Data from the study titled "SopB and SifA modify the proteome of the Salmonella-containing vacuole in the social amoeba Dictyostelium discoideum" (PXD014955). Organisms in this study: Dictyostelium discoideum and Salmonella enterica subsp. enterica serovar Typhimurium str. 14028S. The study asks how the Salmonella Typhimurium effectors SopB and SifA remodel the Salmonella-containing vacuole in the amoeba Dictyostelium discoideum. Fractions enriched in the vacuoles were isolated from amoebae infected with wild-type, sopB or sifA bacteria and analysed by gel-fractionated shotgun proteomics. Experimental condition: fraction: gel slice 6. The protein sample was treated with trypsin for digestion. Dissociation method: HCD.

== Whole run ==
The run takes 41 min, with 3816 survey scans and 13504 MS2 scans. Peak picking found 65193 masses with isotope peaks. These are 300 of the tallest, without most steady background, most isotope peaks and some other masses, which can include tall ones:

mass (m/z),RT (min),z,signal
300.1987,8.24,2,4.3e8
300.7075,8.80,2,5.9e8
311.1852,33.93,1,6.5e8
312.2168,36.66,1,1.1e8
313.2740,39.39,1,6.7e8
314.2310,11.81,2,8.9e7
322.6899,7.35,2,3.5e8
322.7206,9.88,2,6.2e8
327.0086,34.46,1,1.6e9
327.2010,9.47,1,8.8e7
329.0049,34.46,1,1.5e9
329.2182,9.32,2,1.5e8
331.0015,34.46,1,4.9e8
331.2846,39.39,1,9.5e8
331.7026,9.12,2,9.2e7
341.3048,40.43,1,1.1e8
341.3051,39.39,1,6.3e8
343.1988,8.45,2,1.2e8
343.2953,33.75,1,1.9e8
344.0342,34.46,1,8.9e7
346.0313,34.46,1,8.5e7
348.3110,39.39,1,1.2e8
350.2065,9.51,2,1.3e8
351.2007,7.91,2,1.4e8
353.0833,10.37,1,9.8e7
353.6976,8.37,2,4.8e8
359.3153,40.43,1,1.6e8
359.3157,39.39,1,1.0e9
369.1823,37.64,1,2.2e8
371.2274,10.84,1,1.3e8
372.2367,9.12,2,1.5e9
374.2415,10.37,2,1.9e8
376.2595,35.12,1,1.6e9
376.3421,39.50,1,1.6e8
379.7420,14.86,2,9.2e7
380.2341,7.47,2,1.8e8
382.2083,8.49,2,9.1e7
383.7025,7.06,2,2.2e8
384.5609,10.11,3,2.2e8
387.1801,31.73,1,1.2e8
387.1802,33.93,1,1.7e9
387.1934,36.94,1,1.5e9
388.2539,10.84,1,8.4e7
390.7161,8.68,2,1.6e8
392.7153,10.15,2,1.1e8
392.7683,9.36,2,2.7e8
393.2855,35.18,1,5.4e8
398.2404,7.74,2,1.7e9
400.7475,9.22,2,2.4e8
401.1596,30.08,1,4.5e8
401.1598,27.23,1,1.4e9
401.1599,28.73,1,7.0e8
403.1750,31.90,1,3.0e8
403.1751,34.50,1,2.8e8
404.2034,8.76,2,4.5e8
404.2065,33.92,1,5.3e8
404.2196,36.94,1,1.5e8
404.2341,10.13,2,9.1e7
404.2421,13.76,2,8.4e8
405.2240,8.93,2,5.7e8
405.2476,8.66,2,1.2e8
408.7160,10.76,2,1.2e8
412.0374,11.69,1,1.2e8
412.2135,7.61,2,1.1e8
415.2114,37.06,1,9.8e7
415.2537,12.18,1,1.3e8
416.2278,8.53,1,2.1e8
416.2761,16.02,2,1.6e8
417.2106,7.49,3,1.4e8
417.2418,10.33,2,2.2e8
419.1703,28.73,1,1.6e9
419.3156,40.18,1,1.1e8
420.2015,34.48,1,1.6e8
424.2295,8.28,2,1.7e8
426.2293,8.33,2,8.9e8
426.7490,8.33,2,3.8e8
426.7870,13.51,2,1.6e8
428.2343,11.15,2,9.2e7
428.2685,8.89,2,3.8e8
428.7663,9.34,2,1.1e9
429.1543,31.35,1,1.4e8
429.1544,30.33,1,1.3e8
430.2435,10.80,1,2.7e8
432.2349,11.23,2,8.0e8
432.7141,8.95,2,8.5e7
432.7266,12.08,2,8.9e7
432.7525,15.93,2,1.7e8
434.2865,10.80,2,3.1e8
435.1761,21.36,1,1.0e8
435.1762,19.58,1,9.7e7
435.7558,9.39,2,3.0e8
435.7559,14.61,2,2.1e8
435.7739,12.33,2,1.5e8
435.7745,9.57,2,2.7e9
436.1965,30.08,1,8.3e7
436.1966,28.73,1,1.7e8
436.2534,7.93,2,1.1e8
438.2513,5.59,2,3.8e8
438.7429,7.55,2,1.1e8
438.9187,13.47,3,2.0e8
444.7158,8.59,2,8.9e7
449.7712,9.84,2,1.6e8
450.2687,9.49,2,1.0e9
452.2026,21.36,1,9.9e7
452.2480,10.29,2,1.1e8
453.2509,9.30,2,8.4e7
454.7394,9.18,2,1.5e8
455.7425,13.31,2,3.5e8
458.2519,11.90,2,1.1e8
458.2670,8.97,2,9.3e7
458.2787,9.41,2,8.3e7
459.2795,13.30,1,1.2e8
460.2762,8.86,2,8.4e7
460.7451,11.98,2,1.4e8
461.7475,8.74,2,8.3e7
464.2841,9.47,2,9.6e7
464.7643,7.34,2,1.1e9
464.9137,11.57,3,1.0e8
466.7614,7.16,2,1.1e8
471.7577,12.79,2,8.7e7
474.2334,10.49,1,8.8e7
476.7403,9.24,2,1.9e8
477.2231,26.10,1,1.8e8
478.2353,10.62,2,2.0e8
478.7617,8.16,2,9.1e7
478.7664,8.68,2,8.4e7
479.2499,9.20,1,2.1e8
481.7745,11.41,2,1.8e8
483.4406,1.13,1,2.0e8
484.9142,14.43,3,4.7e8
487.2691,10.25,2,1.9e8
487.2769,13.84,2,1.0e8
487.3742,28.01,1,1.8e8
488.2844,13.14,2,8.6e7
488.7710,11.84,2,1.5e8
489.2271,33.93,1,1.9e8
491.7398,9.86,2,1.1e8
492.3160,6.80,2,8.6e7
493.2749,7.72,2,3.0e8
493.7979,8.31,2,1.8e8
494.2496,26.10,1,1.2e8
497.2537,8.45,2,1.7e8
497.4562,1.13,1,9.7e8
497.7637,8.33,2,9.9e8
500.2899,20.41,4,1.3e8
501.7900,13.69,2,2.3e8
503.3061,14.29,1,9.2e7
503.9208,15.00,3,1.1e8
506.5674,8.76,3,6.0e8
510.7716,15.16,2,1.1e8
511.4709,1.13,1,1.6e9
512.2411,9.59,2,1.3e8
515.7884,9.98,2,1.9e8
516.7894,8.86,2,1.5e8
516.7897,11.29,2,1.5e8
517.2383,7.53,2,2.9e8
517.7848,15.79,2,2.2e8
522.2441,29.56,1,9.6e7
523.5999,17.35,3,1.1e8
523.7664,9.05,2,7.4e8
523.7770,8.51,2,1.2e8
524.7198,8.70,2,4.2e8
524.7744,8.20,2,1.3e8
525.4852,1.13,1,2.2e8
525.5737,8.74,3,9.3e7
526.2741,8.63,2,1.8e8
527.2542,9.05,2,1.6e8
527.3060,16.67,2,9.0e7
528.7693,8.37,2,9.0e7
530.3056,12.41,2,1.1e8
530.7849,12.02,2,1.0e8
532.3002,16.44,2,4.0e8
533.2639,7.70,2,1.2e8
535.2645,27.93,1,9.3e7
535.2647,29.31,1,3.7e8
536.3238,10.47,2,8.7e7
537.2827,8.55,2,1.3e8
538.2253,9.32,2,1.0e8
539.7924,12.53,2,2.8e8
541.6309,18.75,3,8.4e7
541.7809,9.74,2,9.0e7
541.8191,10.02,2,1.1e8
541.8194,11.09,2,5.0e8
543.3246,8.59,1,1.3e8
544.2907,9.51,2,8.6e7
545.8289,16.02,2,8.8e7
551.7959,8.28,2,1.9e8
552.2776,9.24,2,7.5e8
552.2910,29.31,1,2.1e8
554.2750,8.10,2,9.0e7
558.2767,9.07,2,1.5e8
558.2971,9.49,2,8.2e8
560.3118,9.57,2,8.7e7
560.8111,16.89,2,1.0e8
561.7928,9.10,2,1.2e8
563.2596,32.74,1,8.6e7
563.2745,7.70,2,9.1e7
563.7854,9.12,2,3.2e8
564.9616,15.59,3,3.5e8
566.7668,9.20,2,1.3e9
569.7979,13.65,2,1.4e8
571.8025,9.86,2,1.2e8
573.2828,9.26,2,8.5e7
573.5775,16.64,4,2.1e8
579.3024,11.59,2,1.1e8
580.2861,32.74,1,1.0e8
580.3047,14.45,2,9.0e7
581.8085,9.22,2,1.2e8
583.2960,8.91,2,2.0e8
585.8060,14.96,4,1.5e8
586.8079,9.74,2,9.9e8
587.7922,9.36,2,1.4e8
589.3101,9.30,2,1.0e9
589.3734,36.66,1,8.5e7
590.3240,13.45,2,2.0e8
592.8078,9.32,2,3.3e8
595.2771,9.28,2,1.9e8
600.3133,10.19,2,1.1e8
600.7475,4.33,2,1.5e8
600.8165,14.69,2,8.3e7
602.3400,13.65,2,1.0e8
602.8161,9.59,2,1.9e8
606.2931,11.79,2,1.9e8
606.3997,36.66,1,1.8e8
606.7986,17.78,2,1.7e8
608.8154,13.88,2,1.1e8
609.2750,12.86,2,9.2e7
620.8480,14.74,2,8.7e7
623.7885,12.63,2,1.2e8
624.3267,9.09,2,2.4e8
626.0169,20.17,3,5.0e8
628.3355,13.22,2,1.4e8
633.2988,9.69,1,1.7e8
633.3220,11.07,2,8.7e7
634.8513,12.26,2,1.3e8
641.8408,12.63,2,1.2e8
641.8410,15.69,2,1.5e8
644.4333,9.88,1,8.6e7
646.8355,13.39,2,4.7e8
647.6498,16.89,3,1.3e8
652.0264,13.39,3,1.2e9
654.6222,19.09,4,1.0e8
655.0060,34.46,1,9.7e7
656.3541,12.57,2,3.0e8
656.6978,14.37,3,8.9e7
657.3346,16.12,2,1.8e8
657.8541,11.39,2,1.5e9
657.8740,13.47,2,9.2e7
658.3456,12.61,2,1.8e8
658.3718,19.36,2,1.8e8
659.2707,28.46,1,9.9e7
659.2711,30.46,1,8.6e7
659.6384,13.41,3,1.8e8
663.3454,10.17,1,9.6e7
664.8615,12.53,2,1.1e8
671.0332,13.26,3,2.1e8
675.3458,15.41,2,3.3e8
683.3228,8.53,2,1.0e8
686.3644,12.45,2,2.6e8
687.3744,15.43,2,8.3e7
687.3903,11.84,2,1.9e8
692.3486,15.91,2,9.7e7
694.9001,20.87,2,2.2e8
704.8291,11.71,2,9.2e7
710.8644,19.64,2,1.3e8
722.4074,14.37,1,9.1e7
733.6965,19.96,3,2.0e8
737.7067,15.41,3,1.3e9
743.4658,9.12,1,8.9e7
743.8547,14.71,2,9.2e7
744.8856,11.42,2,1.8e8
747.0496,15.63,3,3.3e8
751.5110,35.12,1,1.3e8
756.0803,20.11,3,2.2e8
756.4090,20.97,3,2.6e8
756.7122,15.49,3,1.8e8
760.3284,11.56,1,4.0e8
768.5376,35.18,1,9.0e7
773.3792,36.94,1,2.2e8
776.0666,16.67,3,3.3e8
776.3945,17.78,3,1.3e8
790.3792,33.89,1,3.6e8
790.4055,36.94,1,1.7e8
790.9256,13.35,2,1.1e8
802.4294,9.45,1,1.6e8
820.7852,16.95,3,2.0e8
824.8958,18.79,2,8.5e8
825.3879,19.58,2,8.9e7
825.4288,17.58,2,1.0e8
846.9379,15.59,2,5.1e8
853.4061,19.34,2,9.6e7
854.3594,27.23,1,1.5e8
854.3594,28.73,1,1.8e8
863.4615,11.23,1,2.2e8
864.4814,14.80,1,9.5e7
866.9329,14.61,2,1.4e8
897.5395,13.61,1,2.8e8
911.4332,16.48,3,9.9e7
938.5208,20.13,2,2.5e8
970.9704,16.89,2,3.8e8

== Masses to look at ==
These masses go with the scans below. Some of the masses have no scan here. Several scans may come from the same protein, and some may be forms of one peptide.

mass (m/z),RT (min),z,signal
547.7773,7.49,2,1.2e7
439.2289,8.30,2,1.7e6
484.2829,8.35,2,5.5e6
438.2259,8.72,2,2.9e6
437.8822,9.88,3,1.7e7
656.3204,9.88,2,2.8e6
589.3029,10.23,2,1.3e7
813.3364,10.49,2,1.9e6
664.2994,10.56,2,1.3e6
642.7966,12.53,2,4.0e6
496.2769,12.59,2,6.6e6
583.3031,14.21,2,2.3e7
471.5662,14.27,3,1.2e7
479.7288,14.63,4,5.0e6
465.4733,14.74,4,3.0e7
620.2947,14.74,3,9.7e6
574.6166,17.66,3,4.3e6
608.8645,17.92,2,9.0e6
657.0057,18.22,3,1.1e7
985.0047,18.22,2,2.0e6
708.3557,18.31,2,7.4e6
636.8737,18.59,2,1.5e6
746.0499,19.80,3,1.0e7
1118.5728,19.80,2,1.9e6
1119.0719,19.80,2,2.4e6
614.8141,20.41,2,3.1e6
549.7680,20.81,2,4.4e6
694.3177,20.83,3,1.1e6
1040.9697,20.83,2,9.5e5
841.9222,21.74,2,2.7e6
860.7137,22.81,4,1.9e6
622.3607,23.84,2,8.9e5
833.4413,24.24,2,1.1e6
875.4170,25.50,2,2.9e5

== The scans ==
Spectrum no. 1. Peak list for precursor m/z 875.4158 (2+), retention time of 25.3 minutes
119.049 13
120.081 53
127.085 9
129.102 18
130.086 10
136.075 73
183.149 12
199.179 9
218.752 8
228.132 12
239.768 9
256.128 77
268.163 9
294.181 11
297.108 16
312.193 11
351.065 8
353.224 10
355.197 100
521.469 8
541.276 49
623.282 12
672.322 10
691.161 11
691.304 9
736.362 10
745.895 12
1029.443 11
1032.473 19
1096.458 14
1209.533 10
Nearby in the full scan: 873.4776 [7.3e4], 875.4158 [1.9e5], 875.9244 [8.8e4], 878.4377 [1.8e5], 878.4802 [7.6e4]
Fragment assignments: 623.28 is y(5), 736.36 is y(6), 256.13 is b(2), 355.20 is b(3), 541.28 is b(4), 129.10 is y(1)-H2O, 130.09 is y(1)-NH3, 1032.47 is y(9)-CH4SO, 228.13 is a(2)
Proposed peptide: [+27.9949]-NIVWIAEC[+57.0215]ISQNM[+15.9949]K
How sure: weak

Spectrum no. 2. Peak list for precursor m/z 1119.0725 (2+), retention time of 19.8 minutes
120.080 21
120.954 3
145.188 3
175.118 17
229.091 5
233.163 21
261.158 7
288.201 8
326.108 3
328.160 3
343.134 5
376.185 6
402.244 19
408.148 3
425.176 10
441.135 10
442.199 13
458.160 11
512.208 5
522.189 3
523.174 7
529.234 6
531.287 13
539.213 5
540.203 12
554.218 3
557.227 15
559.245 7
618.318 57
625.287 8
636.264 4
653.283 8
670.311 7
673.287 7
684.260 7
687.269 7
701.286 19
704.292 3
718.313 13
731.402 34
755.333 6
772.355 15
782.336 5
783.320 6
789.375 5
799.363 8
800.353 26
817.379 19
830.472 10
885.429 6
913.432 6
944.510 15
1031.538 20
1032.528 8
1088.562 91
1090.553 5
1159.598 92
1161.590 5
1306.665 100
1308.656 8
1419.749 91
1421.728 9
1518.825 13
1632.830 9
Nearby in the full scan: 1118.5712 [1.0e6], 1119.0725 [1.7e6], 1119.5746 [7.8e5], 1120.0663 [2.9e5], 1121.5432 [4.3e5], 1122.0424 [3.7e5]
Fragment assignments: 175.12 is y(1), 288.20 is y(2), 402.24 is y(3), 531.29 is y(4), 618.32 is y(5), 731.40 is y(6), 830.47 is y(7), 944.51 is y(8), 1031.54 is y(9), 1088.56 is y(10), 1159.60 is y(11), 1306.67 is y(12), 1419.75 is y(13), 1518.83 is y(14), 261.16 is b(2), 376.19 is b(3), 718.31 is b(7), 817.38 is b(8), 701.29 is b(7)-NH3, 799.36 is b(8)-H2O, 800.35 is b(8)-NH3, 913.43 is b(9)-NH3, 233.16 is a(2), 229.09 is int NN, 328.16 is int NNV, 343.13 is int GGNN, 120.08 is Imm-F
Proposed peptide: FIDGGNNVLFAGSNVISENIR with an M+1 precursor
How sure: very strong

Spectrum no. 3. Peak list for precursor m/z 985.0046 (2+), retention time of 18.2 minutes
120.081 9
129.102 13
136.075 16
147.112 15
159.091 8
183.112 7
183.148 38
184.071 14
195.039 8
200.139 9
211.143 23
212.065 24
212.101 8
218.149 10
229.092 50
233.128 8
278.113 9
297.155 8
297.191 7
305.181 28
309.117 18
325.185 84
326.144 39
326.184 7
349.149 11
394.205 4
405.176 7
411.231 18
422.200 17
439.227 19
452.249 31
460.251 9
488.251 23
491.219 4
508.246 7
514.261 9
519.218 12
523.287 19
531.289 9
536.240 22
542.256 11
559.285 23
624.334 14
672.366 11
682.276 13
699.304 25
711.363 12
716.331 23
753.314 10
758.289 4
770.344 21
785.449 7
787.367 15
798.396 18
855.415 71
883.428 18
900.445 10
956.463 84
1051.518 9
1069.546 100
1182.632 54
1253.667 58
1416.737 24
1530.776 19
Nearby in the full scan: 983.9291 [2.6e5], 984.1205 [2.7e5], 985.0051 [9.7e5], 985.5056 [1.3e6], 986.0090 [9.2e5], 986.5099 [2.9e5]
Fragment assignments: 147.11 is y(1), 218.15 is y(2), 305.18 is y(3), 452.25 is y(4), 523.29 is y(5), 624.33 is y(6), 711.36 is y(7), 798.40 is y(8), 855.42 is y(9), 956.46 is y(10), 1069.55 is y(11), 1182.63 is y(12), 1253.67 is y(13), 1416.74 is y(14), 1530.78 is y(15), 229.09 is b(2), 326.14 is b(3), 439.23 is b(4), 716.33 is b(6), 787.37 is b(7), 900.45 is b(8), 129.10 is y(1)-H2O, 200.14 is y(2)-H2O, 212.07 is b(2)-NH3, 309.12 is b(3)-NH3, 422.20 is b(4)-NH3, 536.24 is b(5)-NH3, 699.30 is b(6)-NH3, 770.34 is b(7)-NH3, 883.43 is b(8)-NH3, 411.23 is a(4), 183.15 is int PL-CO, 211.14 is int PL, 212.10 is int NP, 278.11 is int NY, 325.19 is int NPL, 349.15 is int NYA, 488.25 is int PLNY, 559.29 is int PLNYA, 672.37 is int PLNYAI, 120.08 is Imm-F, 136.08 is Imm-Y
Proposed peptide: NNPLNYAILTGSSTAFSAK
How sure: very strong

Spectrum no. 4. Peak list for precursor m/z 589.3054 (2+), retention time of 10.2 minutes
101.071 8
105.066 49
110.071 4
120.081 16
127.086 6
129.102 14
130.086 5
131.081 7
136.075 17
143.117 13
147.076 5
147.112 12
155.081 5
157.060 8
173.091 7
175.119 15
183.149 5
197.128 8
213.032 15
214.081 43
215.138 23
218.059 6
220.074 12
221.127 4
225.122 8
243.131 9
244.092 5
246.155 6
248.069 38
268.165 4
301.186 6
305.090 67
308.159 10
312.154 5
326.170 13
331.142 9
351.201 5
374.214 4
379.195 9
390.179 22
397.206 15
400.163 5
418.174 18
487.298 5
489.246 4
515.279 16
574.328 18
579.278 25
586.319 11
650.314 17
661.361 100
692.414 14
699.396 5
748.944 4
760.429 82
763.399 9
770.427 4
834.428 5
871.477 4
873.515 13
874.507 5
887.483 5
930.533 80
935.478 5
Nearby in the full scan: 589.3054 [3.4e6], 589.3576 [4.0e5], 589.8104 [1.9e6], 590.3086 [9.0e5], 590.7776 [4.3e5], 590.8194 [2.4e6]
Fragment assignments: 175.12 is y(1), 246.16 is y(2), 374.21 is y(3), 487.30 is y(4), 574.33 is y(5), 661.36 is y(6), 760.43 is y(7), 873.52 is y(8), 930.53 is y(9), 248.07 is b(2), 305.09 is b(3), 418.17 is b(4), 400.16 is b(4)-H2O, 220.07 is a(2), 390.18 is a(4), 218.06 is int C[+57.0215]G, 331.14 is int C[+57.0215]GL, 101.07 is Imm-Q
Proposed peptide: SC[+57.0215]GLVSSLQAR
How sure: very strong

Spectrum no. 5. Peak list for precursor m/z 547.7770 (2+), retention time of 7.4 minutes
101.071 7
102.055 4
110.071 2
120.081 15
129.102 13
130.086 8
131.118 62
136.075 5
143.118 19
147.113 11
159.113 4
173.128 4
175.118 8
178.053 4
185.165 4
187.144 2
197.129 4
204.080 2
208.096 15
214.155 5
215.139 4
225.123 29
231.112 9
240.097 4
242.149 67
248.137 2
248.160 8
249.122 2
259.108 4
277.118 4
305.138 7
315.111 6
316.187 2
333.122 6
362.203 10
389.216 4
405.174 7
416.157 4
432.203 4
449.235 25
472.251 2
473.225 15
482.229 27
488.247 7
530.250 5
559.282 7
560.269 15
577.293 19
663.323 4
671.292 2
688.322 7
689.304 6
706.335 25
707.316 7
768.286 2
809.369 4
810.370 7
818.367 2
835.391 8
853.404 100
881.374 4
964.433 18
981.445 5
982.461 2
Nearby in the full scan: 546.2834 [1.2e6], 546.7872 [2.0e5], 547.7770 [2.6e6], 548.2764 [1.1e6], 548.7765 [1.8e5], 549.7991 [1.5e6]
Fragment assignments: 147.11 is y(1), 248.16 is y(2), 362.20 is y(3), 449.24 is y(4), 225.12 is y(4)++, 577.29 is y(5), 706.34 is y(6), 853.40 is y(7), 242.15 is b(2), 389.22 is b(3), 129.10 is y(1)-H2O, 130.09 is y(1)-NH3, 432.20 is y(4)-NH3, 559.28 is y(5)-H2O, 560.27 is y(5)-NH3, 688.32 is y(6)-H2O, 689.30 is y(6)-NH3, 835.39 is y(7)-H2O, 964.43 is y(8)-NH3, 482.23 is y(8)-H2O++, 214.16 is a(2), 249.12 is int FE-CO, 259.11 is int FE-H2O, 277.12 is int FE, 405.17 is int QFE, 101.07 is Imm-Q, 102.06 is Imm-E, 120.08 is Imm-F
Proposed peptide: LQFEQSNTK
How sure: very strong

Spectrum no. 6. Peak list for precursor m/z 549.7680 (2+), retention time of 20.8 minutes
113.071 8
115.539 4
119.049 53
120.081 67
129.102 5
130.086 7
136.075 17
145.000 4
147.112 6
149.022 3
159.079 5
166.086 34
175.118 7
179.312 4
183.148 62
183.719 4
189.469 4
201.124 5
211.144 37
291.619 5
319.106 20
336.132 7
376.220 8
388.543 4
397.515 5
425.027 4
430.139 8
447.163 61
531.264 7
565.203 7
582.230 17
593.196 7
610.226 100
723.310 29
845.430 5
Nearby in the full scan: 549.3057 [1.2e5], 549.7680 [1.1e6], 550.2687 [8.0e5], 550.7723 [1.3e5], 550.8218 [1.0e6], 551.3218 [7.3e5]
Fragment assignments: 166.09 is y(1), 376.22 is y(3), 319.11 is b(2), 447.16 is b(3), 610.23 is b(4), 723.31 is b(5), 430.14 is b(3)-NH3, 593.20 is b(4)-NH3, 582.23 is a(4), 183.15 is int IP-CO, 211.14 is int IP, 120.08 is Imm-F, 136.08 is Imm-Y
Proposed peptide: [+57.0215]-M[+15.9949]NQYIPIF
How sure: moderate

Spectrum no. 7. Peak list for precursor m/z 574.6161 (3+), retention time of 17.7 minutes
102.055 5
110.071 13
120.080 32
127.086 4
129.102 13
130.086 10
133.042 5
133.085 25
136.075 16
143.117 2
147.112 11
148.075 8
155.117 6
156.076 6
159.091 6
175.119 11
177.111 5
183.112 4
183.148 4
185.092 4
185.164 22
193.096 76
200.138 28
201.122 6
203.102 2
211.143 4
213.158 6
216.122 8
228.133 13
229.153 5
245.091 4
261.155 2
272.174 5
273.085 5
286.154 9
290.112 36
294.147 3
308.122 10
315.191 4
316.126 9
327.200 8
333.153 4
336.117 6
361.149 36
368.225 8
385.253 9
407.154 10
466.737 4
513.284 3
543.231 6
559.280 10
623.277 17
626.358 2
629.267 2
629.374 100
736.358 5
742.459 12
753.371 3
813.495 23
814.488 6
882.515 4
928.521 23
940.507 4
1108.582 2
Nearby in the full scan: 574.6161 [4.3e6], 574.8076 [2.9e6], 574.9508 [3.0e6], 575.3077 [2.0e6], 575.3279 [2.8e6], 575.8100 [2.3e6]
Fragment assignments: 147.11 is y(1), 294.15 is y(2), 623.28 is y(5), 736.36 is y(6), 228.13 is b(2), 327.20 is b(3), 513.28 is b(4), 626.36 is b(5), 129.10 is y(1)-H2O, 130.09 is y(1)-NH3, 559.28 is y(5)-CH4SO, 200.14 is a(2), 102.06 is Imm-E, 133.04 is Imm-C(cam), 159.09 is Imm-W
Proposed peptide: NIVWIAEC[+57.0215]ISQNM[+15.9949]K
How sure: strong

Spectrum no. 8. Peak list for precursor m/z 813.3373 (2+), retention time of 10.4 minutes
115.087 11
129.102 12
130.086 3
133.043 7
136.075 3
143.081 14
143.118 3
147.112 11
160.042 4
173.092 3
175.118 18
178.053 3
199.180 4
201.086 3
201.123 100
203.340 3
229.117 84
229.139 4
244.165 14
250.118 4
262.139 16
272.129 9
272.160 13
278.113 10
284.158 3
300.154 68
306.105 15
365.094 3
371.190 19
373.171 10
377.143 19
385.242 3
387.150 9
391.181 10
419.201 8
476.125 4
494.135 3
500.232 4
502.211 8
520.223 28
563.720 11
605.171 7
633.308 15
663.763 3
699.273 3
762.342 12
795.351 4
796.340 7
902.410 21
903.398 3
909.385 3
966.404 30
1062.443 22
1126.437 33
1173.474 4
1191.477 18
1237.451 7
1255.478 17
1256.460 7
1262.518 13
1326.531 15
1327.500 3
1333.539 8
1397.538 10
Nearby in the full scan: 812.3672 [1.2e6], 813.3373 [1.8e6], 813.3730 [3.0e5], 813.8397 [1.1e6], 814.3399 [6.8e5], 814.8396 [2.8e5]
Fragment assignments: 147.11 is y(1), 262.14 is y(2), 391.18 is y(3), 520.22 is y(4), 633.31 is y(5), 762.34 is y(6), 909.39 is y(7), 966.40 is y(8), 1126.44 is y(9), 563.72 is y(9)++, 1255.48 is y(10), 663.76 is y(11)++, 1397.54 is y(12), 699.27 is y(12)++, 229.12 is b(2), 300.15 is b(3), 371.19 is b(4), 500.23 is b(5), 129.10 is y(1)-H2O, 130.09 is y(1)-NH3, 373.17 is y(3)-H2O, 502.21 is y(4)-H2O, 902.41 is y(8)-CH4SO, 1062.44 is y(9)-CH4SO, 1191.48 is y(10)-CH4SO, 1262.52 is y(11)-CH4SO, 201.12 is a(2), 272.16 is a(3), 115.09 is int AA-CO, 143.08 is int AA, 173.09 is int AE-CO, 201.09 is int AE, 365.09 is int C[+57.0215]GM[+15.9949], 494.14 is int EC[+57.0215]GM[+15.9949], 133.04 is Imm-C(cam)
Proposed peptide: DIAAEC[+57.0215]GM[+15.9949]EIEEDK
How sure: very strong

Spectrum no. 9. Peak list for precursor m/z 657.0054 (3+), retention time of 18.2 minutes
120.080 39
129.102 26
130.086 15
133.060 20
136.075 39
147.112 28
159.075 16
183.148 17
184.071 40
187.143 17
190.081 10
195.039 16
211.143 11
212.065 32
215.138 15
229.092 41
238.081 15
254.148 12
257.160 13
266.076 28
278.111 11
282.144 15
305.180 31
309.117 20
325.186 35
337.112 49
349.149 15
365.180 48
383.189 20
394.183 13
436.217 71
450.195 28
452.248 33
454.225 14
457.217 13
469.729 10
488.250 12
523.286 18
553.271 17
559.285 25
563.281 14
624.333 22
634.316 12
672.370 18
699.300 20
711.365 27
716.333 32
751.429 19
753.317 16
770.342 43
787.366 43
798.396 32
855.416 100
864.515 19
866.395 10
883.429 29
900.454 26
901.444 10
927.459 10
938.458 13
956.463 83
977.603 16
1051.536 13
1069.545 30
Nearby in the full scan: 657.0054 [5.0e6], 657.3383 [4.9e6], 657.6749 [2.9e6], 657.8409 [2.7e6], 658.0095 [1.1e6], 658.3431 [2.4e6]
The same neutral mass as scan 3, in a different charge state and at about the same time. Recurring here: scan 3's y(4), y(5), y(6), y(7), y(8), y(9), y(10) and y(11).
Fragment assignments: 147.11 is y(1), 305.18 is y(3), 452.25 is y(4), 523.29 is y(5), 624.33 is y(6), 711.37 is y(7), 798.40 is y(8), 855.42 is y(9), 956.46 is y(10), 1069.55 is y(11), 229.09 is b(2), 553.27 is b(5), 716.33 is b(6), 787.37 is b(7), 900.45 is b(8), 129.10 is y(1)-H2O, 130.09 is y(1)-NH3, 938.46 is y(10)-H2O, 469.73 is y(10)-H2O++, 1051.54 is y(11)-H2O, 212.07 is b(2)-NH3, 309.12 is b(3)-NH3, 699.30 is b(6)-NH3, 770.34 is b(7)-NH3, 883.43 is b(8)-NH3, 159.08 is int TG, 183.15 is int PL-CO, 187.14 is int LT-CO, 211.14 is int PL, 215.14 is int LT, 278.11 is int NY, 325.19 is int NPL, 349.15 is int NYA, 488.25 is int PLNY, 559.29 is int PLNYA, 672.37 is int PLNYAI, 120.08 is Imm-F, 136.08 is Imm-Y
Proposed peptide: NNPLNYAILTGSSTAFSAK
How sure: very strong

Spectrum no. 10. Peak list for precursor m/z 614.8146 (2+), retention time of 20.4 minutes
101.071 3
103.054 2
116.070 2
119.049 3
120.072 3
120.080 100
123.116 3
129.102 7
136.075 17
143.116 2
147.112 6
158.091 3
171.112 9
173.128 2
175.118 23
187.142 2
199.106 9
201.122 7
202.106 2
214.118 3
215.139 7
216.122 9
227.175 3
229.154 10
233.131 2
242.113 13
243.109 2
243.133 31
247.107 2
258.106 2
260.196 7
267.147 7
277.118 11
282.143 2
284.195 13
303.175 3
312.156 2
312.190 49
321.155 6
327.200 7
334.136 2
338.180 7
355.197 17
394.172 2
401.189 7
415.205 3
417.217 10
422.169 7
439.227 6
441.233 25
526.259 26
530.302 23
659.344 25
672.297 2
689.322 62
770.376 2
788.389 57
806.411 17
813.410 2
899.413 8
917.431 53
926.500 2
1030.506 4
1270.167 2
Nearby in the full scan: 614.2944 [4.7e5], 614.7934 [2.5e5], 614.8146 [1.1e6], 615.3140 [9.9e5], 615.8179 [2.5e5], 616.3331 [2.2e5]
Fragment assignments: 175.12 is y(1), 338.18 is y(2), 439.23 is y(3), 526.26 is y(4), 689.32 is y(5), 788.39 is y(6), 917.43 is y(7), 1030.51 is y(8), 199.11 is b(2), 312.19 is b(3), 441.23 is b(4), 158.09 is y(1)-NH3, 321.16 is y(2)-NH3, 672.30 is y(5)-NH3, 770.38 is y(6)-H2O, 899.41 is y(7)-H2O, 171.11 is a(2), 284.20 is a(3), 215.14 is int LE-CO, 227.18 is int IL, 243.13 is int LE, 136.08 is Imm-Y
Proposed peptide: [+27.9949]-GILEVYSTYR
How sure: strong

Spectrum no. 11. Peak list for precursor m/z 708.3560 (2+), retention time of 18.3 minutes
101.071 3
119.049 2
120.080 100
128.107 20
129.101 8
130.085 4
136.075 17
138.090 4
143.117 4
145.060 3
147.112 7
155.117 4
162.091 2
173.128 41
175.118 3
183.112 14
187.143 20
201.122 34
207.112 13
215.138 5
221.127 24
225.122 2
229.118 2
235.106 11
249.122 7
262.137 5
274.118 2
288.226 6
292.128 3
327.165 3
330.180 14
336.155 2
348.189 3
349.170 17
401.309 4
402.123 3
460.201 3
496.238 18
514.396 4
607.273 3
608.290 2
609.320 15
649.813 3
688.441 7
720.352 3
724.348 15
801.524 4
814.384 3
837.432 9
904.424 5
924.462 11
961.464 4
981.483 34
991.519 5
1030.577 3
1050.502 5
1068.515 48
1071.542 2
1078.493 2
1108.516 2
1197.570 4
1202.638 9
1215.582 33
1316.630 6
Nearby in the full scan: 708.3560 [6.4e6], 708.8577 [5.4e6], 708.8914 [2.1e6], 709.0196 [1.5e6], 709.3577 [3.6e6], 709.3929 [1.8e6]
Fragment assignments: 147.11 is y(1), 262.14 is y(2), 349.17 is y(3), 496.24 is y(4), 609.32 is y(5), 724.35 is y(6), 837.43 is y(7), 924.46 is y(8), 981.48 is y(9), 1068.52 is y(10), 1215.58 is y(11), 608.29 is y(11)++, 1316.63 is y(12), 201.12 is b(2), 348.19 is b(3), 129.10 is y(1)-H2O, 130.09 is y(1)-NH3, 1050.50 is y(10)-H2O, 1197.57 is y(11)-H2O, 649.81 is y(12)-H2O++, 183.11 is b(2)-H2O, 330.18 is b(3)-H2O, 173.13 is a(2), 145.06 is int SG, 207.11 is int FS-CO, 221.13 is int TF-CO, 229.12 is int LD, 235.11 is int FS, 249.12 is int TF, 274.12 is int FSG-H2O, 292.13 is int FSG, 336.16 is int TFS, 120.08 is Imm-F
Proposed peptide: VTFSGSLDLFSDK
How sure: very strong

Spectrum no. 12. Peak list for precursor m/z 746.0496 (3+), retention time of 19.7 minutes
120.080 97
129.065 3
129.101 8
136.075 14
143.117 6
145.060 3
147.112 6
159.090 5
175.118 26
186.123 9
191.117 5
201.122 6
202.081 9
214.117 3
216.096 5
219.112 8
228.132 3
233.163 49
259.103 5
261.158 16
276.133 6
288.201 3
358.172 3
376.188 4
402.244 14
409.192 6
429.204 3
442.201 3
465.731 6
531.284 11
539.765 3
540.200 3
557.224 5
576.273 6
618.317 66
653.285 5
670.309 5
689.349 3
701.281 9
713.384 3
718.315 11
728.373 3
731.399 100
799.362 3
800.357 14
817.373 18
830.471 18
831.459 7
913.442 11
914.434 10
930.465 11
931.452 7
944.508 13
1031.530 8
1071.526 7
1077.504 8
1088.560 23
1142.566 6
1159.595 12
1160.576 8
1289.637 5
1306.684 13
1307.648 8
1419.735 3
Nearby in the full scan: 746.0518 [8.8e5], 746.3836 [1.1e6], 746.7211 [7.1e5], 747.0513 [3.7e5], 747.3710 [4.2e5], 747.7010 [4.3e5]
Fragment assignments: 175.12 is y(1), 288.20 is y(2), 402.24 is y(3), 531.28 is y(4), 618.32 is y(5), 731.40 is y(6), 830.47 is y(7), 944.51 is y(8), 1031.53 is y(9), 1088.56 is y(10), 1159.60 is y(11), 1306.68 is y(12), 1419.74 is y(13), 261.16 is b(2), 376.19 is b(3), 718.32 is b(7), 817.37 is b(8), 930.47 is b(9), 713.38 is y(6)-H2O, 1071.53 is y(10)-NH3, 1142.57 is y(11)-NH3, 1289.64 is y(12)-NH3, 358.17 is b(3)-H2O, 701.28 is b(7)-NH3, 799.36 is b(8)-H2O, 800.36 is b(8)-NH3, 913.44 is b(9)-NH3, 233.16 is a(2), 129.07 is int AG, 145.06 is int GS, 186.12 is int NV-CO, 191.12 is int FA-CO, 201.12 is int IS, 202.08 is int SN, 214.12 is int NV, 216.10 is int AGS, 219.11 is int FA, 228.13 is int NI, 259.10 is int GSN, 276.13 is int FAG, 120.08 is Imm-F
Proposed peptide: FIDGGNNVLFAGSNVISENIR
How sure: very strong

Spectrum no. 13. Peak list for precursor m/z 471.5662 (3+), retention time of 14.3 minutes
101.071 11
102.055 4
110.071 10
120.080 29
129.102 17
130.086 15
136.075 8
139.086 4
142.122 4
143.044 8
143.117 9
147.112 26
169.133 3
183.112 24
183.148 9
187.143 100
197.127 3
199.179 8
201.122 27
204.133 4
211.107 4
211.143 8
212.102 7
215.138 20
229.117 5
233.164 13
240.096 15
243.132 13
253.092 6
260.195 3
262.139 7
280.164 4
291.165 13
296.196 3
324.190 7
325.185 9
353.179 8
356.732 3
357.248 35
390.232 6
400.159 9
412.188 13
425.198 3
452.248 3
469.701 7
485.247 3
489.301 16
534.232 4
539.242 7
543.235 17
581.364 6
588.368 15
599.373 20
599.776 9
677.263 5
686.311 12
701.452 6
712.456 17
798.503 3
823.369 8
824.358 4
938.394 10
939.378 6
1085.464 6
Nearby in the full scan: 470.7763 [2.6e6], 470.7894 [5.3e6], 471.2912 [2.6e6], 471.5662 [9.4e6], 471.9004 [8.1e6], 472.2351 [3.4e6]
Fragment assignments: 147.11 is y(1), 262.14 is y(2), 425.20 is y(3), 539.24 is y(4), 686.31 is y(5), 823.37 is y(6), 412.19 is y(6)++, 938.39 is y(7), 469.70 is y(7)++, 1085.46 is y(8), 543.24 is y(8)++, 599.78 is y(9)++, 215.14 is b(2), 129.10 is y(1)-H2O, 130.09 is y(1)-NH3, 534.23 is y(8)-H2O++, 197.13 is b(2)-H2O, 187.14 is a(2), 253.09 is int DH, 400.16 is int FDH, 110.07 is Imm-H, 120.08 is Imm-F, 136.08 is Imm-Y
Proposed peptide: TLIFDHFNYDK
How sure: very strong

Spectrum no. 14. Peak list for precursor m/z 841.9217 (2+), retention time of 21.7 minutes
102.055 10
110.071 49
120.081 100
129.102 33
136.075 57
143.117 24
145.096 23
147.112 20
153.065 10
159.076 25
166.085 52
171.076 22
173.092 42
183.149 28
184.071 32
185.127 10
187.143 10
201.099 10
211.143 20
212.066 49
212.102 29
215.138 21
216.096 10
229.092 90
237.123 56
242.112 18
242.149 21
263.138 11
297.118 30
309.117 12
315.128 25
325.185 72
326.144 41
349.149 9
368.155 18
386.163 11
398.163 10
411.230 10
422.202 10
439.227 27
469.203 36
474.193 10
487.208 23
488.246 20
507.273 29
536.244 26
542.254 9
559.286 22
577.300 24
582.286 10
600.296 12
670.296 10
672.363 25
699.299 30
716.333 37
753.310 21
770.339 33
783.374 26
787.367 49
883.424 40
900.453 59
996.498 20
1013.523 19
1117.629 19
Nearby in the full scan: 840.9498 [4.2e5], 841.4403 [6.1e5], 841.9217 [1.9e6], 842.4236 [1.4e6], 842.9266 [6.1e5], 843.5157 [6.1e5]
Relative to scan 9, this peptide measures about 286.17 Da lighter. Recurring here: scan 9's b(2), b(6), b(7) and b(8). Moved by the same mass: that scan's y(4) to 166.09 (y(1) here), y(5) to 237.12 (y(2) here), y(10) to 670.30 (y(7) here), y(11) to 783.37 (y(8) here).
Fragment assignments: 166.09 is y(1), 237.12 is y(2), 670.30 is y(7), 783.37 is y(8), 229.09 is b(2), 326.14 is b(3), 439.23 is b(4), 716.33 is b(6), 787.37 is b(7), 900.45 is b(8), 1013.52 is b(9), 212.07 is b(2)-NH3, 309.12 is b(3)-NH3, 422.20 is b(4)-NH3, 536.24 is b(5)-NH3, 699.30 is b(6)-NH3, 770.34 is b(7)-NH3, 883.42 is b(8)-NH3, 996.50 is b(9)-NH3, 201.10 is a(2), 411.23 is a(4), 145.10 is int TA-CO, 159.08 is int TG, 173.09 is int TA, 183.15 is int PL-CO, 185.13 is int AI, 187.14 is int LT-CO, 211.14 is int PL, 212.10 is int NP, 215.14 is int LT, 325.19 is int NPL, 349.15 is int NYA, 488.25 is int PLNY, 559.29 is int PLNYA, 672.36 is int PLNYAI, 120.08 is Imm-F, 136.08 is Imm-Y
Proposed peptide: NNPLNYAILTGSSTAF
How sure: very strong

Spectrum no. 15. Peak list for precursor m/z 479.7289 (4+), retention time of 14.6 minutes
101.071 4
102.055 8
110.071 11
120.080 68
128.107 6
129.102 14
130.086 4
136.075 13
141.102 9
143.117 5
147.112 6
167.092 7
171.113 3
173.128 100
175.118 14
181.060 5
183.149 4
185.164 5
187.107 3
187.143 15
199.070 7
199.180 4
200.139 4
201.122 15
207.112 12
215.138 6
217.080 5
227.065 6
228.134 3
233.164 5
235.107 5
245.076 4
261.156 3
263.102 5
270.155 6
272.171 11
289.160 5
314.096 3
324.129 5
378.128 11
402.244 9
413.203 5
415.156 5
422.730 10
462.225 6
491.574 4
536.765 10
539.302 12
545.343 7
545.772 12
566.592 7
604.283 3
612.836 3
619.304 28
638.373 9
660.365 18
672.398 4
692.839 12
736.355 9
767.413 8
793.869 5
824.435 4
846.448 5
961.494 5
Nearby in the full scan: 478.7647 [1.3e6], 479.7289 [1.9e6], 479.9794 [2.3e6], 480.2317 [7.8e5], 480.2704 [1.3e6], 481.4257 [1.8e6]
Fragment assignments: 175.12 is y(1), 289.16 is y(2), 402.24 is y(3), 539.30 is y(4), 270.16 is y(4)++, 638.37 is y(5), 767.41 is y(6), 961.49 is y(7), 545.77 is y(8)++, 619.30 is y(9)++, 413.20 is y(9)+++, 692.84 is y(10)++, 462.23 is y(10)+++, 736.36 is y(11)++, 793.87 is y(12)++, 201.12 is b(2), 536.77 is y(8)-H2O++, 173.13 is a(2), 200.14 is int LN-CO, 207.11 is int SF-CO, 217.08 is int ED-CO, 227.07 is int ED-H2O, 228.13 is int LN, 235.11 is int SF, 245.08 is int ED, 324.13 is int EH[+57.0215], 102.06 is Imm-E, 110.07 is Imm-H, 120.08 is Imm-F
Proposed peptide: SLEDSFFEH[+57.0215]EVHLNR
How sure: weak
Other candidates: SLEDSFFEHE[+57.0215]VHLNR (very weak)
These differ only in where the modification sits.

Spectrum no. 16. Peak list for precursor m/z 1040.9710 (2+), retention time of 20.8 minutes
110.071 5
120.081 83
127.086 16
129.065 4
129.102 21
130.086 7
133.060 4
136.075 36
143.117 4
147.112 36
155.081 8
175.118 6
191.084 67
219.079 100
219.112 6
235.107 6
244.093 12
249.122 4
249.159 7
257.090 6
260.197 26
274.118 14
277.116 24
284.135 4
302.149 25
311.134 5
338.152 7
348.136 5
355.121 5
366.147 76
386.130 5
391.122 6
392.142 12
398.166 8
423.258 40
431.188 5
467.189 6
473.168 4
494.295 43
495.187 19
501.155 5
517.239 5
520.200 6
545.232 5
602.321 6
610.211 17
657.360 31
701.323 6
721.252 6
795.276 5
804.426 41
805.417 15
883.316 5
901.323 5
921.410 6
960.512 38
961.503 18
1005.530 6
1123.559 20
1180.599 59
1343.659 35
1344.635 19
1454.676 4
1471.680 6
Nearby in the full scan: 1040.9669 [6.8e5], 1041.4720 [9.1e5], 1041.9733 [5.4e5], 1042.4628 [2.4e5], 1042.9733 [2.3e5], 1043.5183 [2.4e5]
Fragment assignments: 147.11 is y(1), 260.20 is y(2), 423.26 is y(3), 494.30 is y(4), 657.36 is y(5), 804.43 is y(6), 960.51 is y(8), 1180.60 is y(10), 1343.66 is y(11), 219.08 is b(2), 366.15 is b(3), 495.19 is b(4), 610.21 is b(5), 129.10 is y(1)-H2O, 130.09 is y(1)-NH3, 155.08 is b(2)-CH4SO, 302.15 is b(3)-CH4SO, 348.14 is b(3)-H2O, 431.19 is b(4)-CH4SO, 721.25 is b(6)-NH3, 191.08 is a(2), 338.15 is a(3), 219.11 is int AF, 235.11 is int YA, 244.09 is int DQ, 249.12 is int FE-CO, 277.12 is int FE, 392.14 is int FED, 398.17 is int YAY, 520.20 is int FEDQ, 120.08 is Imm-F, 136.08 is Imm-Y
Proposed peptide: M[+15.9949]AFEDQYGYGVFYAYIK
How sure: very strong

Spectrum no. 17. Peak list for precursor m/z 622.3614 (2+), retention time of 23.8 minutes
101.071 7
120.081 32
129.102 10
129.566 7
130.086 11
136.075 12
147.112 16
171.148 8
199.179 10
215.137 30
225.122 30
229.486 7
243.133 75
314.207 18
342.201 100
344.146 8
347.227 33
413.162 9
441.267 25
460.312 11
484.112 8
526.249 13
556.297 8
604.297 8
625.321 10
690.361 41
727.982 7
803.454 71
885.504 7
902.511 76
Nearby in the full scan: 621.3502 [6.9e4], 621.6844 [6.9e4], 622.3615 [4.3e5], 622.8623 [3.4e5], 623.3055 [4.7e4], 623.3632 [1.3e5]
Fragment assignments: 147.11 is y(1), 347.23 is y(3), 460.31 is y(4), 690.36 is y(6), 803.45 is y(7), 902.51 is y(8), 243.13 is b(2), 342.20 is b(3), 441.27 is b(4), 129.10 is y(1)-H2O, 130.09 is y(1)-NH3, 225.12 is b(2)-H2O, 215.14 is a(2), 314.21 is a(3), 344.15 is int LDD
Proposed peptide: [+27.9949]-TLVVLDDLSIK
How sure: strong

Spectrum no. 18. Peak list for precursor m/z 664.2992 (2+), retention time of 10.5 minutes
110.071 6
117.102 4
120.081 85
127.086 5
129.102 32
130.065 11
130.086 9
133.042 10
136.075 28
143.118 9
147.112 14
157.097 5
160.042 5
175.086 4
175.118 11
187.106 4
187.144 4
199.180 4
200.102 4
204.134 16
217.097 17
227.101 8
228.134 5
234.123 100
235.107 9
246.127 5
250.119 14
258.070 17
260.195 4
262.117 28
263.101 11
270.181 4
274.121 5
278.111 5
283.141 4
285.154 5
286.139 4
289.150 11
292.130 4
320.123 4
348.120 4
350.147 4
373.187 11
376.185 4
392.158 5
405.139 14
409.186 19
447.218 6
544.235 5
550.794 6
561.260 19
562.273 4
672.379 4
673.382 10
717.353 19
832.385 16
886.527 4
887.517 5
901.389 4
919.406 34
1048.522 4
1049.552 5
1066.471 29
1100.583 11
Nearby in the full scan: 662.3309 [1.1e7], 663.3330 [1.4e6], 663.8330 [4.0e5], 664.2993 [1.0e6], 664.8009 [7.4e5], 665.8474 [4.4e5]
Fragment assignments: 147.11 is y(1), 447.22 is y(3), 561.26 is y(4), 717.35 is y(6), 832.39 is y(7), 919.41 is y(8), 1066.47 is y(9), 262.12 is b(2), 409.19 is b(3), 129.10 is y(1)-H2O, 130.09 is y(1)-NH3, 544.24 is y(4)-NH3, 901.39 is y(8)-H2O, 392.16 is b(3)-NH3, 234.12 is a(2), 157.10 is int GV, 217.10 is int FS-H2O, 235.11 is int FS, 120.08 is Imm-F
Proposed peptide: NFFSDGVNNE[+57.0215]K
How sure: moderate

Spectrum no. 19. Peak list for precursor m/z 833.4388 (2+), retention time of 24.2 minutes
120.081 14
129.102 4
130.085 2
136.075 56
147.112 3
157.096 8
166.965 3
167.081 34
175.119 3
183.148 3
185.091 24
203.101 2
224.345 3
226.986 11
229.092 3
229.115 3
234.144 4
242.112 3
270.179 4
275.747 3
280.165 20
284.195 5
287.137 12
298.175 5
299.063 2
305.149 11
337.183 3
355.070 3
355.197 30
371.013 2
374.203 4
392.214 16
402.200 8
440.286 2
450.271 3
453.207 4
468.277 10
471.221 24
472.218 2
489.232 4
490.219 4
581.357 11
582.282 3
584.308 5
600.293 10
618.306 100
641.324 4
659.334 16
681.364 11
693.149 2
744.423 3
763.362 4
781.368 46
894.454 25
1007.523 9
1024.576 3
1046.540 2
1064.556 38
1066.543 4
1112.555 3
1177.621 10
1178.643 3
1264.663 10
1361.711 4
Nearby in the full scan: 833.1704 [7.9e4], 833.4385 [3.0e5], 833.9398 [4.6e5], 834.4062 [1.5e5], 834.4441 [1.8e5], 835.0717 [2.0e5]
Fragment assignments: 147.11 is y(1), 234.14 is y(2), 392.21 is y(4), 618.31 is y(6), 781.37 is y(7), 894.45 is y(8), 1007.52 is y(9), 1064.56 is y(10), 1264.66 is y(12), 1361.71 is y(13), 681.36 is y(13)++, 305.15 is b(2), 402.20 is b(3), 489.23 is b(4), 659.33 is b(6), 129.10 is y(1)-H2O, 130.09 is y(1)-NH3, 600.29 is y(6)-H2O, 763.36 is y(7)-H2O, 1046.54 is y(10)-H2O, 287.14 is b(2)-H2O, 471.22 is b(4)-H2O, 584.31 is b(5)-H2O, 641.32 is b(6)-H2O, 374.20 is a(3), 157.10 is int PS-CO, 167.08 is int PS-H2O, 185.09 is int PS, 280.17 is int PSL-H2O, 284.20 is int LGL, 298.18 is int PSL, 355.20 is int PSLG, 468.28 is int PSLGL, 136.08 is Imm-Y
Proposed peptide: [+27.9949]-LYPSLGLLYPEGTSK
How sure: strong

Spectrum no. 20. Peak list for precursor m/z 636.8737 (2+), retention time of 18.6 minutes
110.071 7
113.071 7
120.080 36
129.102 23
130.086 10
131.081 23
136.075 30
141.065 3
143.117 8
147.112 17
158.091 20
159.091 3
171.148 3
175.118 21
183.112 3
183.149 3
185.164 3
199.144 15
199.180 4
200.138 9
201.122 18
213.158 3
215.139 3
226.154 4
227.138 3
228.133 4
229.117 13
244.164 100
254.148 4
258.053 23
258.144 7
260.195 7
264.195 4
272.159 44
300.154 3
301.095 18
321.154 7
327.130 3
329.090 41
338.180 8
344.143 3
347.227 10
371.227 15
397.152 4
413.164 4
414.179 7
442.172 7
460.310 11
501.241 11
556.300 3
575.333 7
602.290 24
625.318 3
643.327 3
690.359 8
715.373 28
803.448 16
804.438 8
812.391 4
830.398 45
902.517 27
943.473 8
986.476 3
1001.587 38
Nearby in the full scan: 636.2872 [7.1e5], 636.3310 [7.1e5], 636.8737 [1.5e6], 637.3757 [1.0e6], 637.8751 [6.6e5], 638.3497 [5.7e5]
Against scan 17, the neutral mass is about 29.02 Da heavier. Shared peaks include scan 17's y(1), y(3), y(4), y(6), y(7) and y(8). Moved by the same mass: scan 17's b(2) to 272.16, b(3) to 371.23.
Fragment assignments: 147.11 is y(1), 260.20 is y(2), 347.23 is y(3), 460.31 is y(4), 575.33 is y(5), 690.36 is y(6), 803.45 is y(7), 902.52 is y(8), 1001.59 is y(9), 272.16 is b(2), 371.23 is b(3), 129.10 is y(1)-H2O, 130.09 is y(1)-NH3, 254.15 is b(2)-H2O, 131.08 is a(1), 244.16 is a(2), 344.14 is int LDD
Proposed peptide: [+57.0215]-TLVVLDDLSIK
How sure: weak

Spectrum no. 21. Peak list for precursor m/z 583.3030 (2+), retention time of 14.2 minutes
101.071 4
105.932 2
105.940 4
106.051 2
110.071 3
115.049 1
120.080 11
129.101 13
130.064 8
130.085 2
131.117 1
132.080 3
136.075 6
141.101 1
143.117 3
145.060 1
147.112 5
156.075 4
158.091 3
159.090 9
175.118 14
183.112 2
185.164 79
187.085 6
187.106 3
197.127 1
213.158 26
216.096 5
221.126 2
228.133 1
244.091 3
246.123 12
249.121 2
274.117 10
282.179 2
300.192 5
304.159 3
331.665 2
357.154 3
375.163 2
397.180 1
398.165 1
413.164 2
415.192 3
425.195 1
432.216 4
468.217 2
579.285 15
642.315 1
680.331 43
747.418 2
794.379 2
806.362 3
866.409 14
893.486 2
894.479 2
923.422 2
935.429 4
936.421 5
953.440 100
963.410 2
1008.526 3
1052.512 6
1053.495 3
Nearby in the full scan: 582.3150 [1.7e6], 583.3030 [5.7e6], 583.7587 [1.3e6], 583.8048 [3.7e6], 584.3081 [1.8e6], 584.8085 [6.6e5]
Fragment assignments: 175.12 is y(1), 304.16 is y(2), 432.22 is y(3), 579.29 is y(4), 680.33 is y(5), 866.41 is y(6), 953.44 is y(7), 1052.51 is y(8), 213.16 is b(2), 300.19 is b(3), 158.09 is y(1)-NH3, 415.19 is y(3)-NH3, 331.67 is y(5)-H2O++, 425.20 is y(6)-NH3++, 935.43 is y(7)-H2O, 936.42 is y(7)-NH3, 468.22 is y(7)-H2O++, 282.18 is b(3)-H2O, 185.16 is a(2), 187.11 is int VS, 221.13 is int TF-CO, 246.12 is int SW-CO, 249.12 is int TF, 274.12 is int SW, 357.15 is int SWT-H2O, 375.16 is int SWT, 101.07 is Imm-Q, 120.08 is Imm-F, 159.09 is Imm-W
Proposed peptide: LVSWTFQER
How sure: very strong

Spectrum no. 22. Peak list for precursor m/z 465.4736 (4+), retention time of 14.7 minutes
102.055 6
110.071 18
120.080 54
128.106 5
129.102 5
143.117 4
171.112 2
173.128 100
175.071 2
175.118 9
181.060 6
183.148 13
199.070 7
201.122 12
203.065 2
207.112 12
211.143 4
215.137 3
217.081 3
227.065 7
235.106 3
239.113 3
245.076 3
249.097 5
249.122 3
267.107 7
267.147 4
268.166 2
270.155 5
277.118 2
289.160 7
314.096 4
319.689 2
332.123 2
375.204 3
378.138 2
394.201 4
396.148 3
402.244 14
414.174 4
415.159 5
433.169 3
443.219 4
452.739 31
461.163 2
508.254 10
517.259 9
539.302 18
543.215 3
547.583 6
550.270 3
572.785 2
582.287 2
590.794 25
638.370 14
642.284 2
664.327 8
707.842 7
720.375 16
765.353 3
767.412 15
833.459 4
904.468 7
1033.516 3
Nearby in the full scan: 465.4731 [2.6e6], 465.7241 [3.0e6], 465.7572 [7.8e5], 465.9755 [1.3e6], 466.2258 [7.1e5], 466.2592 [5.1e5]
Fragment assignments: 175.12 is y(1), 289.16 is y(2), 402.24 is y(3), 539.30 is y(4), 270.16 is y(4)++, 638.37 is y(5), 319.69 is y(5)++, 767.41 is y(6), 904.47 is y(7), 452.74 is y(7)++, 1033.52 is y(8), 517.26 is y(8)++, 590.79 is y(9)++, 394.20 is y(9)+++, 664.33 is y(10)++, 443.22 is y(10)+++, 707.84 is y(11)++, 765.35 is y(12)++, 201.12 is b(2), 375.20 is y(6)-H2O++, 508.25 is y(8)-H2O++, 173.13 is a(2), 175.07 is int DS-CO, 203.07 is int DS, 207.11 is int SF-CO, 217.08 is int ED-CO, 227.07 is int ED-H2O, 235.11 is int SF, 239.11 is int EH-CO, 245.08 is int ED, 249.10 is int EH-H2O, 249.12 is int FE-CO, 267.11 is int EH, 277.12 is int FE, 378.14 is int EHE-H2O, 396.15 is int EHE, 414.17 is int FEH, 543.22 is int FEHE, 102.06 is Imm-E, 110.07 is Imm-H, 120.08 is Imm-F
Proposed peptide: SLEDSFFEHEVHLNR
How sure: very strong

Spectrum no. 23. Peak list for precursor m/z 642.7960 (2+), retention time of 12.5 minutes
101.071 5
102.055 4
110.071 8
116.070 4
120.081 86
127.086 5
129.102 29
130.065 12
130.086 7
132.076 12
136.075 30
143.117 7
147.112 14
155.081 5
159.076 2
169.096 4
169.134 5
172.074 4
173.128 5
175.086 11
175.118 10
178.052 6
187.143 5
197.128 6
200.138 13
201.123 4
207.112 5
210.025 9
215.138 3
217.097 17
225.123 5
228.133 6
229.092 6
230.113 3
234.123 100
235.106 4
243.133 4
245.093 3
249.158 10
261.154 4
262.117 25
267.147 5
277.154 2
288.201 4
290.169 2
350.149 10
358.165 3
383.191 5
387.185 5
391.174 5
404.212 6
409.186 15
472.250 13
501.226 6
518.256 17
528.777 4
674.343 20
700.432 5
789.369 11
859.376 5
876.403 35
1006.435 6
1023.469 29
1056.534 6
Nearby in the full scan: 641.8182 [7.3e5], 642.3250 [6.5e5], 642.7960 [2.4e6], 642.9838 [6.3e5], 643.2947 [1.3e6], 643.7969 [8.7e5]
Fragment assignments: 147.11 is y(1), 290.17 is y(2), 404.21 is y(3), 518.26 is y(4), 674.34 is y(6), 789.37 is y(7), 876.40 is y(8), 1023.47 is y(9), 262.12 is b(2), 409.19 is b(3), 129.10 is y(1)-H2O, 130.09 is y(1)-NH3, 387.19 is y(3)-NH3, 501.23 is y(4)-NH3, 859.38 is y(8)-NH3, 1006.44 is y(9)-NH3, 245.09 is b(2)-NH3, 391.17 is b(3)-H2O, 234.12 is a(2), 207.11 is int FS-CO, 217.10 is int FS-H2O, 229.09 is int NN, 235.11 is int FS, 120.08 is Imm-F
Proposed peptide: NFFSDGVNNE[+14.0157]K
How sure: strong

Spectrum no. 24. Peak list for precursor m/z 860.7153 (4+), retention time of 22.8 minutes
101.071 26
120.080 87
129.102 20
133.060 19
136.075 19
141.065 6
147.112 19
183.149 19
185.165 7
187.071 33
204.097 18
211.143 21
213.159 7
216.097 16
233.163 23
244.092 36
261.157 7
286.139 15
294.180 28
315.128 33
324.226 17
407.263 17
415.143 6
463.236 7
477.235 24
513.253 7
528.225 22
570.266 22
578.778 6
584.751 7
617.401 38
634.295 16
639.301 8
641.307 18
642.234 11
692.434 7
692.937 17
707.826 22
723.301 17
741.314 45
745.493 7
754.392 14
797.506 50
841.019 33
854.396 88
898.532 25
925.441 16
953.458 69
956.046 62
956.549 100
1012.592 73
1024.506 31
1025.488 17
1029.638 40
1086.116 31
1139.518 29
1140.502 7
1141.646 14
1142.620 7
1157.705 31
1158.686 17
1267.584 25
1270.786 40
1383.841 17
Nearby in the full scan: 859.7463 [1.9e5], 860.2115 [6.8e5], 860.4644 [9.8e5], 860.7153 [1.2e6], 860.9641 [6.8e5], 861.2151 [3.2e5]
Fragment assignments: 147.11 is y(1), 294.18 is y(2), 407.26 is y(3), 617.40 is y(5), 745.49 is y(6), 1029.64 is y(9), 1157.71 is y(10), 1270.79 is y(11), 692.43 is y(12)++, 797.51 is y(14)++, 841.02 is y(15)++, 898.53 is y(16)++, 956.05 is y(17)++, 1012.59 is y(18)++, 1086.12 is y(19)++, 216.10 is b(2), 741.31 is b(7), 854.40 is b(8), 953.46 is b(9), 477.24 is b(9)++, 1024.51 is b(10), 1139.52 is b(11), 570.27 is b(11)++, 1267.58 is b(12), 634.30 is b(12)++, 707.83 is b(13)++, 129.10 is y(1)-H2O, 1141.65 is y(20)-NH3++, 723.30 is b(7)-H2O, 183.15 is int PI-CO, 185.17 is int VL-CO, 187.07 is int AD, 211.14 is int PI, 213.16 is int VL, 233.16 is int FI-CO, 244.09 is int DQ, 261.16 is int FI, 286.14 is int VAD, 315.13 is int ADQ, 324.23 is int PII, 415.14 is int DDSP, 101.07 is Imm-Q, 120.08 is Imm-F, 692.94 is y(12)++ M+1, 956.55 is y(17)++ M+1
Proposed peptide: SQSDHSVLVADQFIDDSPIILQGLNKPILFK with an M+2 precursor
How sure: very strong

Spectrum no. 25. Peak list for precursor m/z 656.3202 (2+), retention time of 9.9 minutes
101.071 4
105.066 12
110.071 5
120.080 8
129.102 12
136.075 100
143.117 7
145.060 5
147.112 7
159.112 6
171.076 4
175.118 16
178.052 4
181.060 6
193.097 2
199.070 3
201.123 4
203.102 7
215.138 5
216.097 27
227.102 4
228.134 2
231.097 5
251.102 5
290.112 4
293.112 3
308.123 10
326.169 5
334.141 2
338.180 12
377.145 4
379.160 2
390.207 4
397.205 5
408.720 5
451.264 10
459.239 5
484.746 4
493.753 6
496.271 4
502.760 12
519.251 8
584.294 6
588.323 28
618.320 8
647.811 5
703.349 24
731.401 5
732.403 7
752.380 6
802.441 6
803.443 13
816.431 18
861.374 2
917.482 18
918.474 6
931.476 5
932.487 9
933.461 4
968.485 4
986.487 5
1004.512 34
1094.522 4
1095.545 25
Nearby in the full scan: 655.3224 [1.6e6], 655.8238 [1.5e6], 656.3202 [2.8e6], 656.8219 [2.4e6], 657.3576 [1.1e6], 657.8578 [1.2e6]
Fragment assignments: 175.12 is y(1), 338.18 is y(2), 451.26 is y(3), 588.32 is y(4), 703.35 is y(5), 816.43 is y(6), 408.72 is y(6)++, 917.48 is y(7), 459.24 is y(7)++, 1004.51 is y(8), 502.76 is y(8)++, 584.29 is y(9)++, 145.06 is b(2), 308.12 is b(3), 861.37 is b(8), 493.75 is y(8)-H2O++, 290.11 is b(3)-H2O, 377.15 is b(4)-H2O, 647.81 is p-NH3++, 215.14 is int TL, 251.10 is int YS, 110.07 is Imm-H, 136.08 is Imm-Y
Proposed peptide: SGYSTLDHIYR
How sure: very strong

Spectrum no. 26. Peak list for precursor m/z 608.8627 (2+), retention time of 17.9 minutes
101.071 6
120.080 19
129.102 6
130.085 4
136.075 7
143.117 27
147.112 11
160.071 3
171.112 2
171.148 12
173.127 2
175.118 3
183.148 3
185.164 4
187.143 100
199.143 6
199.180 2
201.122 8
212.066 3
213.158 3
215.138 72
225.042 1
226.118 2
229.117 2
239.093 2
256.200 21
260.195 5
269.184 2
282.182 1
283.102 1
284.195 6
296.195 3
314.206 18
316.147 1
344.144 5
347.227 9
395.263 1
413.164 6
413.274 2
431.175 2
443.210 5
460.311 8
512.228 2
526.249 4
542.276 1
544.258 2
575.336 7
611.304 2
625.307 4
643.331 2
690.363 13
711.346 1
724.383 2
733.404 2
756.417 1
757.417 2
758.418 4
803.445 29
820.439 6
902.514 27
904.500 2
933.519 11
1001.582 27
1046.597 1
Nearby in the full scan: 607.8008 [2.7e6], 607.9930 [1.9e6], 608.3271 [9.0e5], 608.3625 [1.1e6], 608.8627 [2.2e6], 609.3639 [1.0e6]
Fragment assignments: 147.11 is y(1), 260.20 is y(2), 347.23 is y(3), 460.31 is y(4), 575.34 is y(5), 690.36 is y(6), 803.45 is y(7), 902.51 is y(8), 1001.58 is y(9), 215.14 is b(2), 314.21 is b(3), 413.27 is b(4), 756.42 is b(7), 129.10 is y(1)-H2O, 130.09 is y(1)-NH3, 296.20 is b(3)-H2O, 395.26 is b(4)-H2O, 187.14 is a(2), 171.15 is int VV-CO, 173.13 is int LS-CO, 185.16 is int LV-CO, 199.14 is int VV, 201.12 is int LS, 213.16 is int LV, 229.12 is int LD, 316.15 is int DLS, 344.14 is int LDD, 431.18 is int DDLS, 443.21 is int VLDD, 757.42 is b(7) M+1
Proposed peptide: TLVVLDDLSIK with an M+1 precursor
How sure: very strong

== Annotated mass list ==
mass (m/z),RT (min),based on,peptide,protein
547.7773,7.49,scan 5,LQFEQSNTK,ddost
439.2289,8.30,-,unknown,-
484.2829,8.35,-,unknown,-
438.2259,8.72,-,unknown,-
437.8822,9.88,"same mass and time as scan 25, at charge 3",SGYSTLDHIYR,ddost
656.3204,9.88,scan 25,SGYSTLDHIYR,ddost
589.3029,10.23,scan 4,SC[+57.0215]GLVSSLQAR,ddost
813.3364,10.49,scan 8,DIAAEC[+57.0215]GM[+15.9949]EIEEDK,ddost
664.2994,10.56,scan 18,NFFSDGVNNE[+57.0215]K (uncertain),"vatD-1, if the peptide is right"
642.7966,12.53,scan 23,NFFSDGVNNE[+14.0157]K,vatD-1
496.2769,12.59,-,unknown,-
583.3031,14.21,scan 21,LVSWTFQER,ddost
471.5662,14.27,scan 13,TLIFDHFNYDK,ddost
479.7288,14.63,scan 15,SLEDSFFEH[+57.0215]EVHLNR (only a guess),"vatD-1, if the peptide is right"
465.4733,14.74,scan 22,SLEDSFFEHEVHLNR,vatD-1
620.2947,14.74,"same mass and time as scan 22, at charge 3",SLEDSFFEHEVHLNR,vatD-1
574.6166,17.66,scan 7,NIVWIAEC[+57.0215]ISQNM[+15.9949]K,vatD-1
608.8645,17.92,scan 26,TLVVLDDLSIK with an M+1 precursor,ddost
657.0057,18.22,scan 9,NNPLNYAILTGSSTAFSAK,ddost
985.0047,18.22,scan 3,NNPLNYAILTGSSTAFSAK,ddost
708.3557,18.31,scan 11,VTFSGSLDLFSDK,ddost
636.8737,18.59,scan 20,[+57.0215]-TLVVLDDLSIK (uncertain),"ddost, if the peptide is right"
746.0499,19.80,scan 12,FIDGGNNVLFAGSNVISENIR,ddost
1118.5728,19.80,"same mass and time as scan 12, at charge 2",FIDGGNNVLFAGSNVISENIR,ddost
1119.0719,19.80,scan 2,FIDGGNNVLFAGSNVISENIR with an M+1 precursor,ddost
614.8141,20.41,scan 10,[+27.9949]-GILEVYSTYR,vatD-1
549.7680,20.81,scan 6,[+57.0215]-M[+15.9949]NQYIPIF (uncertain),"vatD-1, if the peptide is right"
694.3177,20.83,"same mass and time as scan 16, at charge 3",M[+15.9949]AFEDQYGYGVFYAYIK,vatD-1
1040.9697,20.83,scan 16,M[+15.9949]AFEDQYGYGVFYAYIK,vatD-1
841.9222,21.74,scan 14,NNPLNYAILTGSSTAF,ddost
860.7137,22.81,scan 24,SQSDHSVLVADQFIDDSPIILQGLNKPILFK with an M+2 precursor,ddost
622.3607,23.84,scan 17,[+27.9949]-TLVVLDDLSIK,ddost
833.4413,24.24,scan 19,[+27.9949]-LYPSLGLLYPEGTSK,vatD-1
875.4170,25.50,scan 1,[+27.9949]-NIVWIAEC[+57.0215]ISQNM[+15.9949]K (only a guess),"vatD-1, if the peptide is right"

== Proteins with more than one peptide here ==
- Scans 2, 3, 4, 5, 8, 9, 11, 12, 13, 14, 17, 21, 24, 25 and 26: 12 peptides of Dolichyl-diphosphooligosaccharide--protein glycosyltransferase 48 kDa subunit (ddost, Q54E62). These scans cover residues 29-39, 56-64, 98-174, 182-200, 213-223, 228-240, 260-268 and 368-378 of its 426 residues. Scan 20 may belong here too.
- Scans 7, 10, 16, 19, 22 and 23: 6 peptides of V-type proton ATPase subunit d (vatD-1, P54641). These scans cover residues 247-261, 273-325 and 333-346 of its 356 residues. Scans 1, 6, 15 and 18 may belong here too.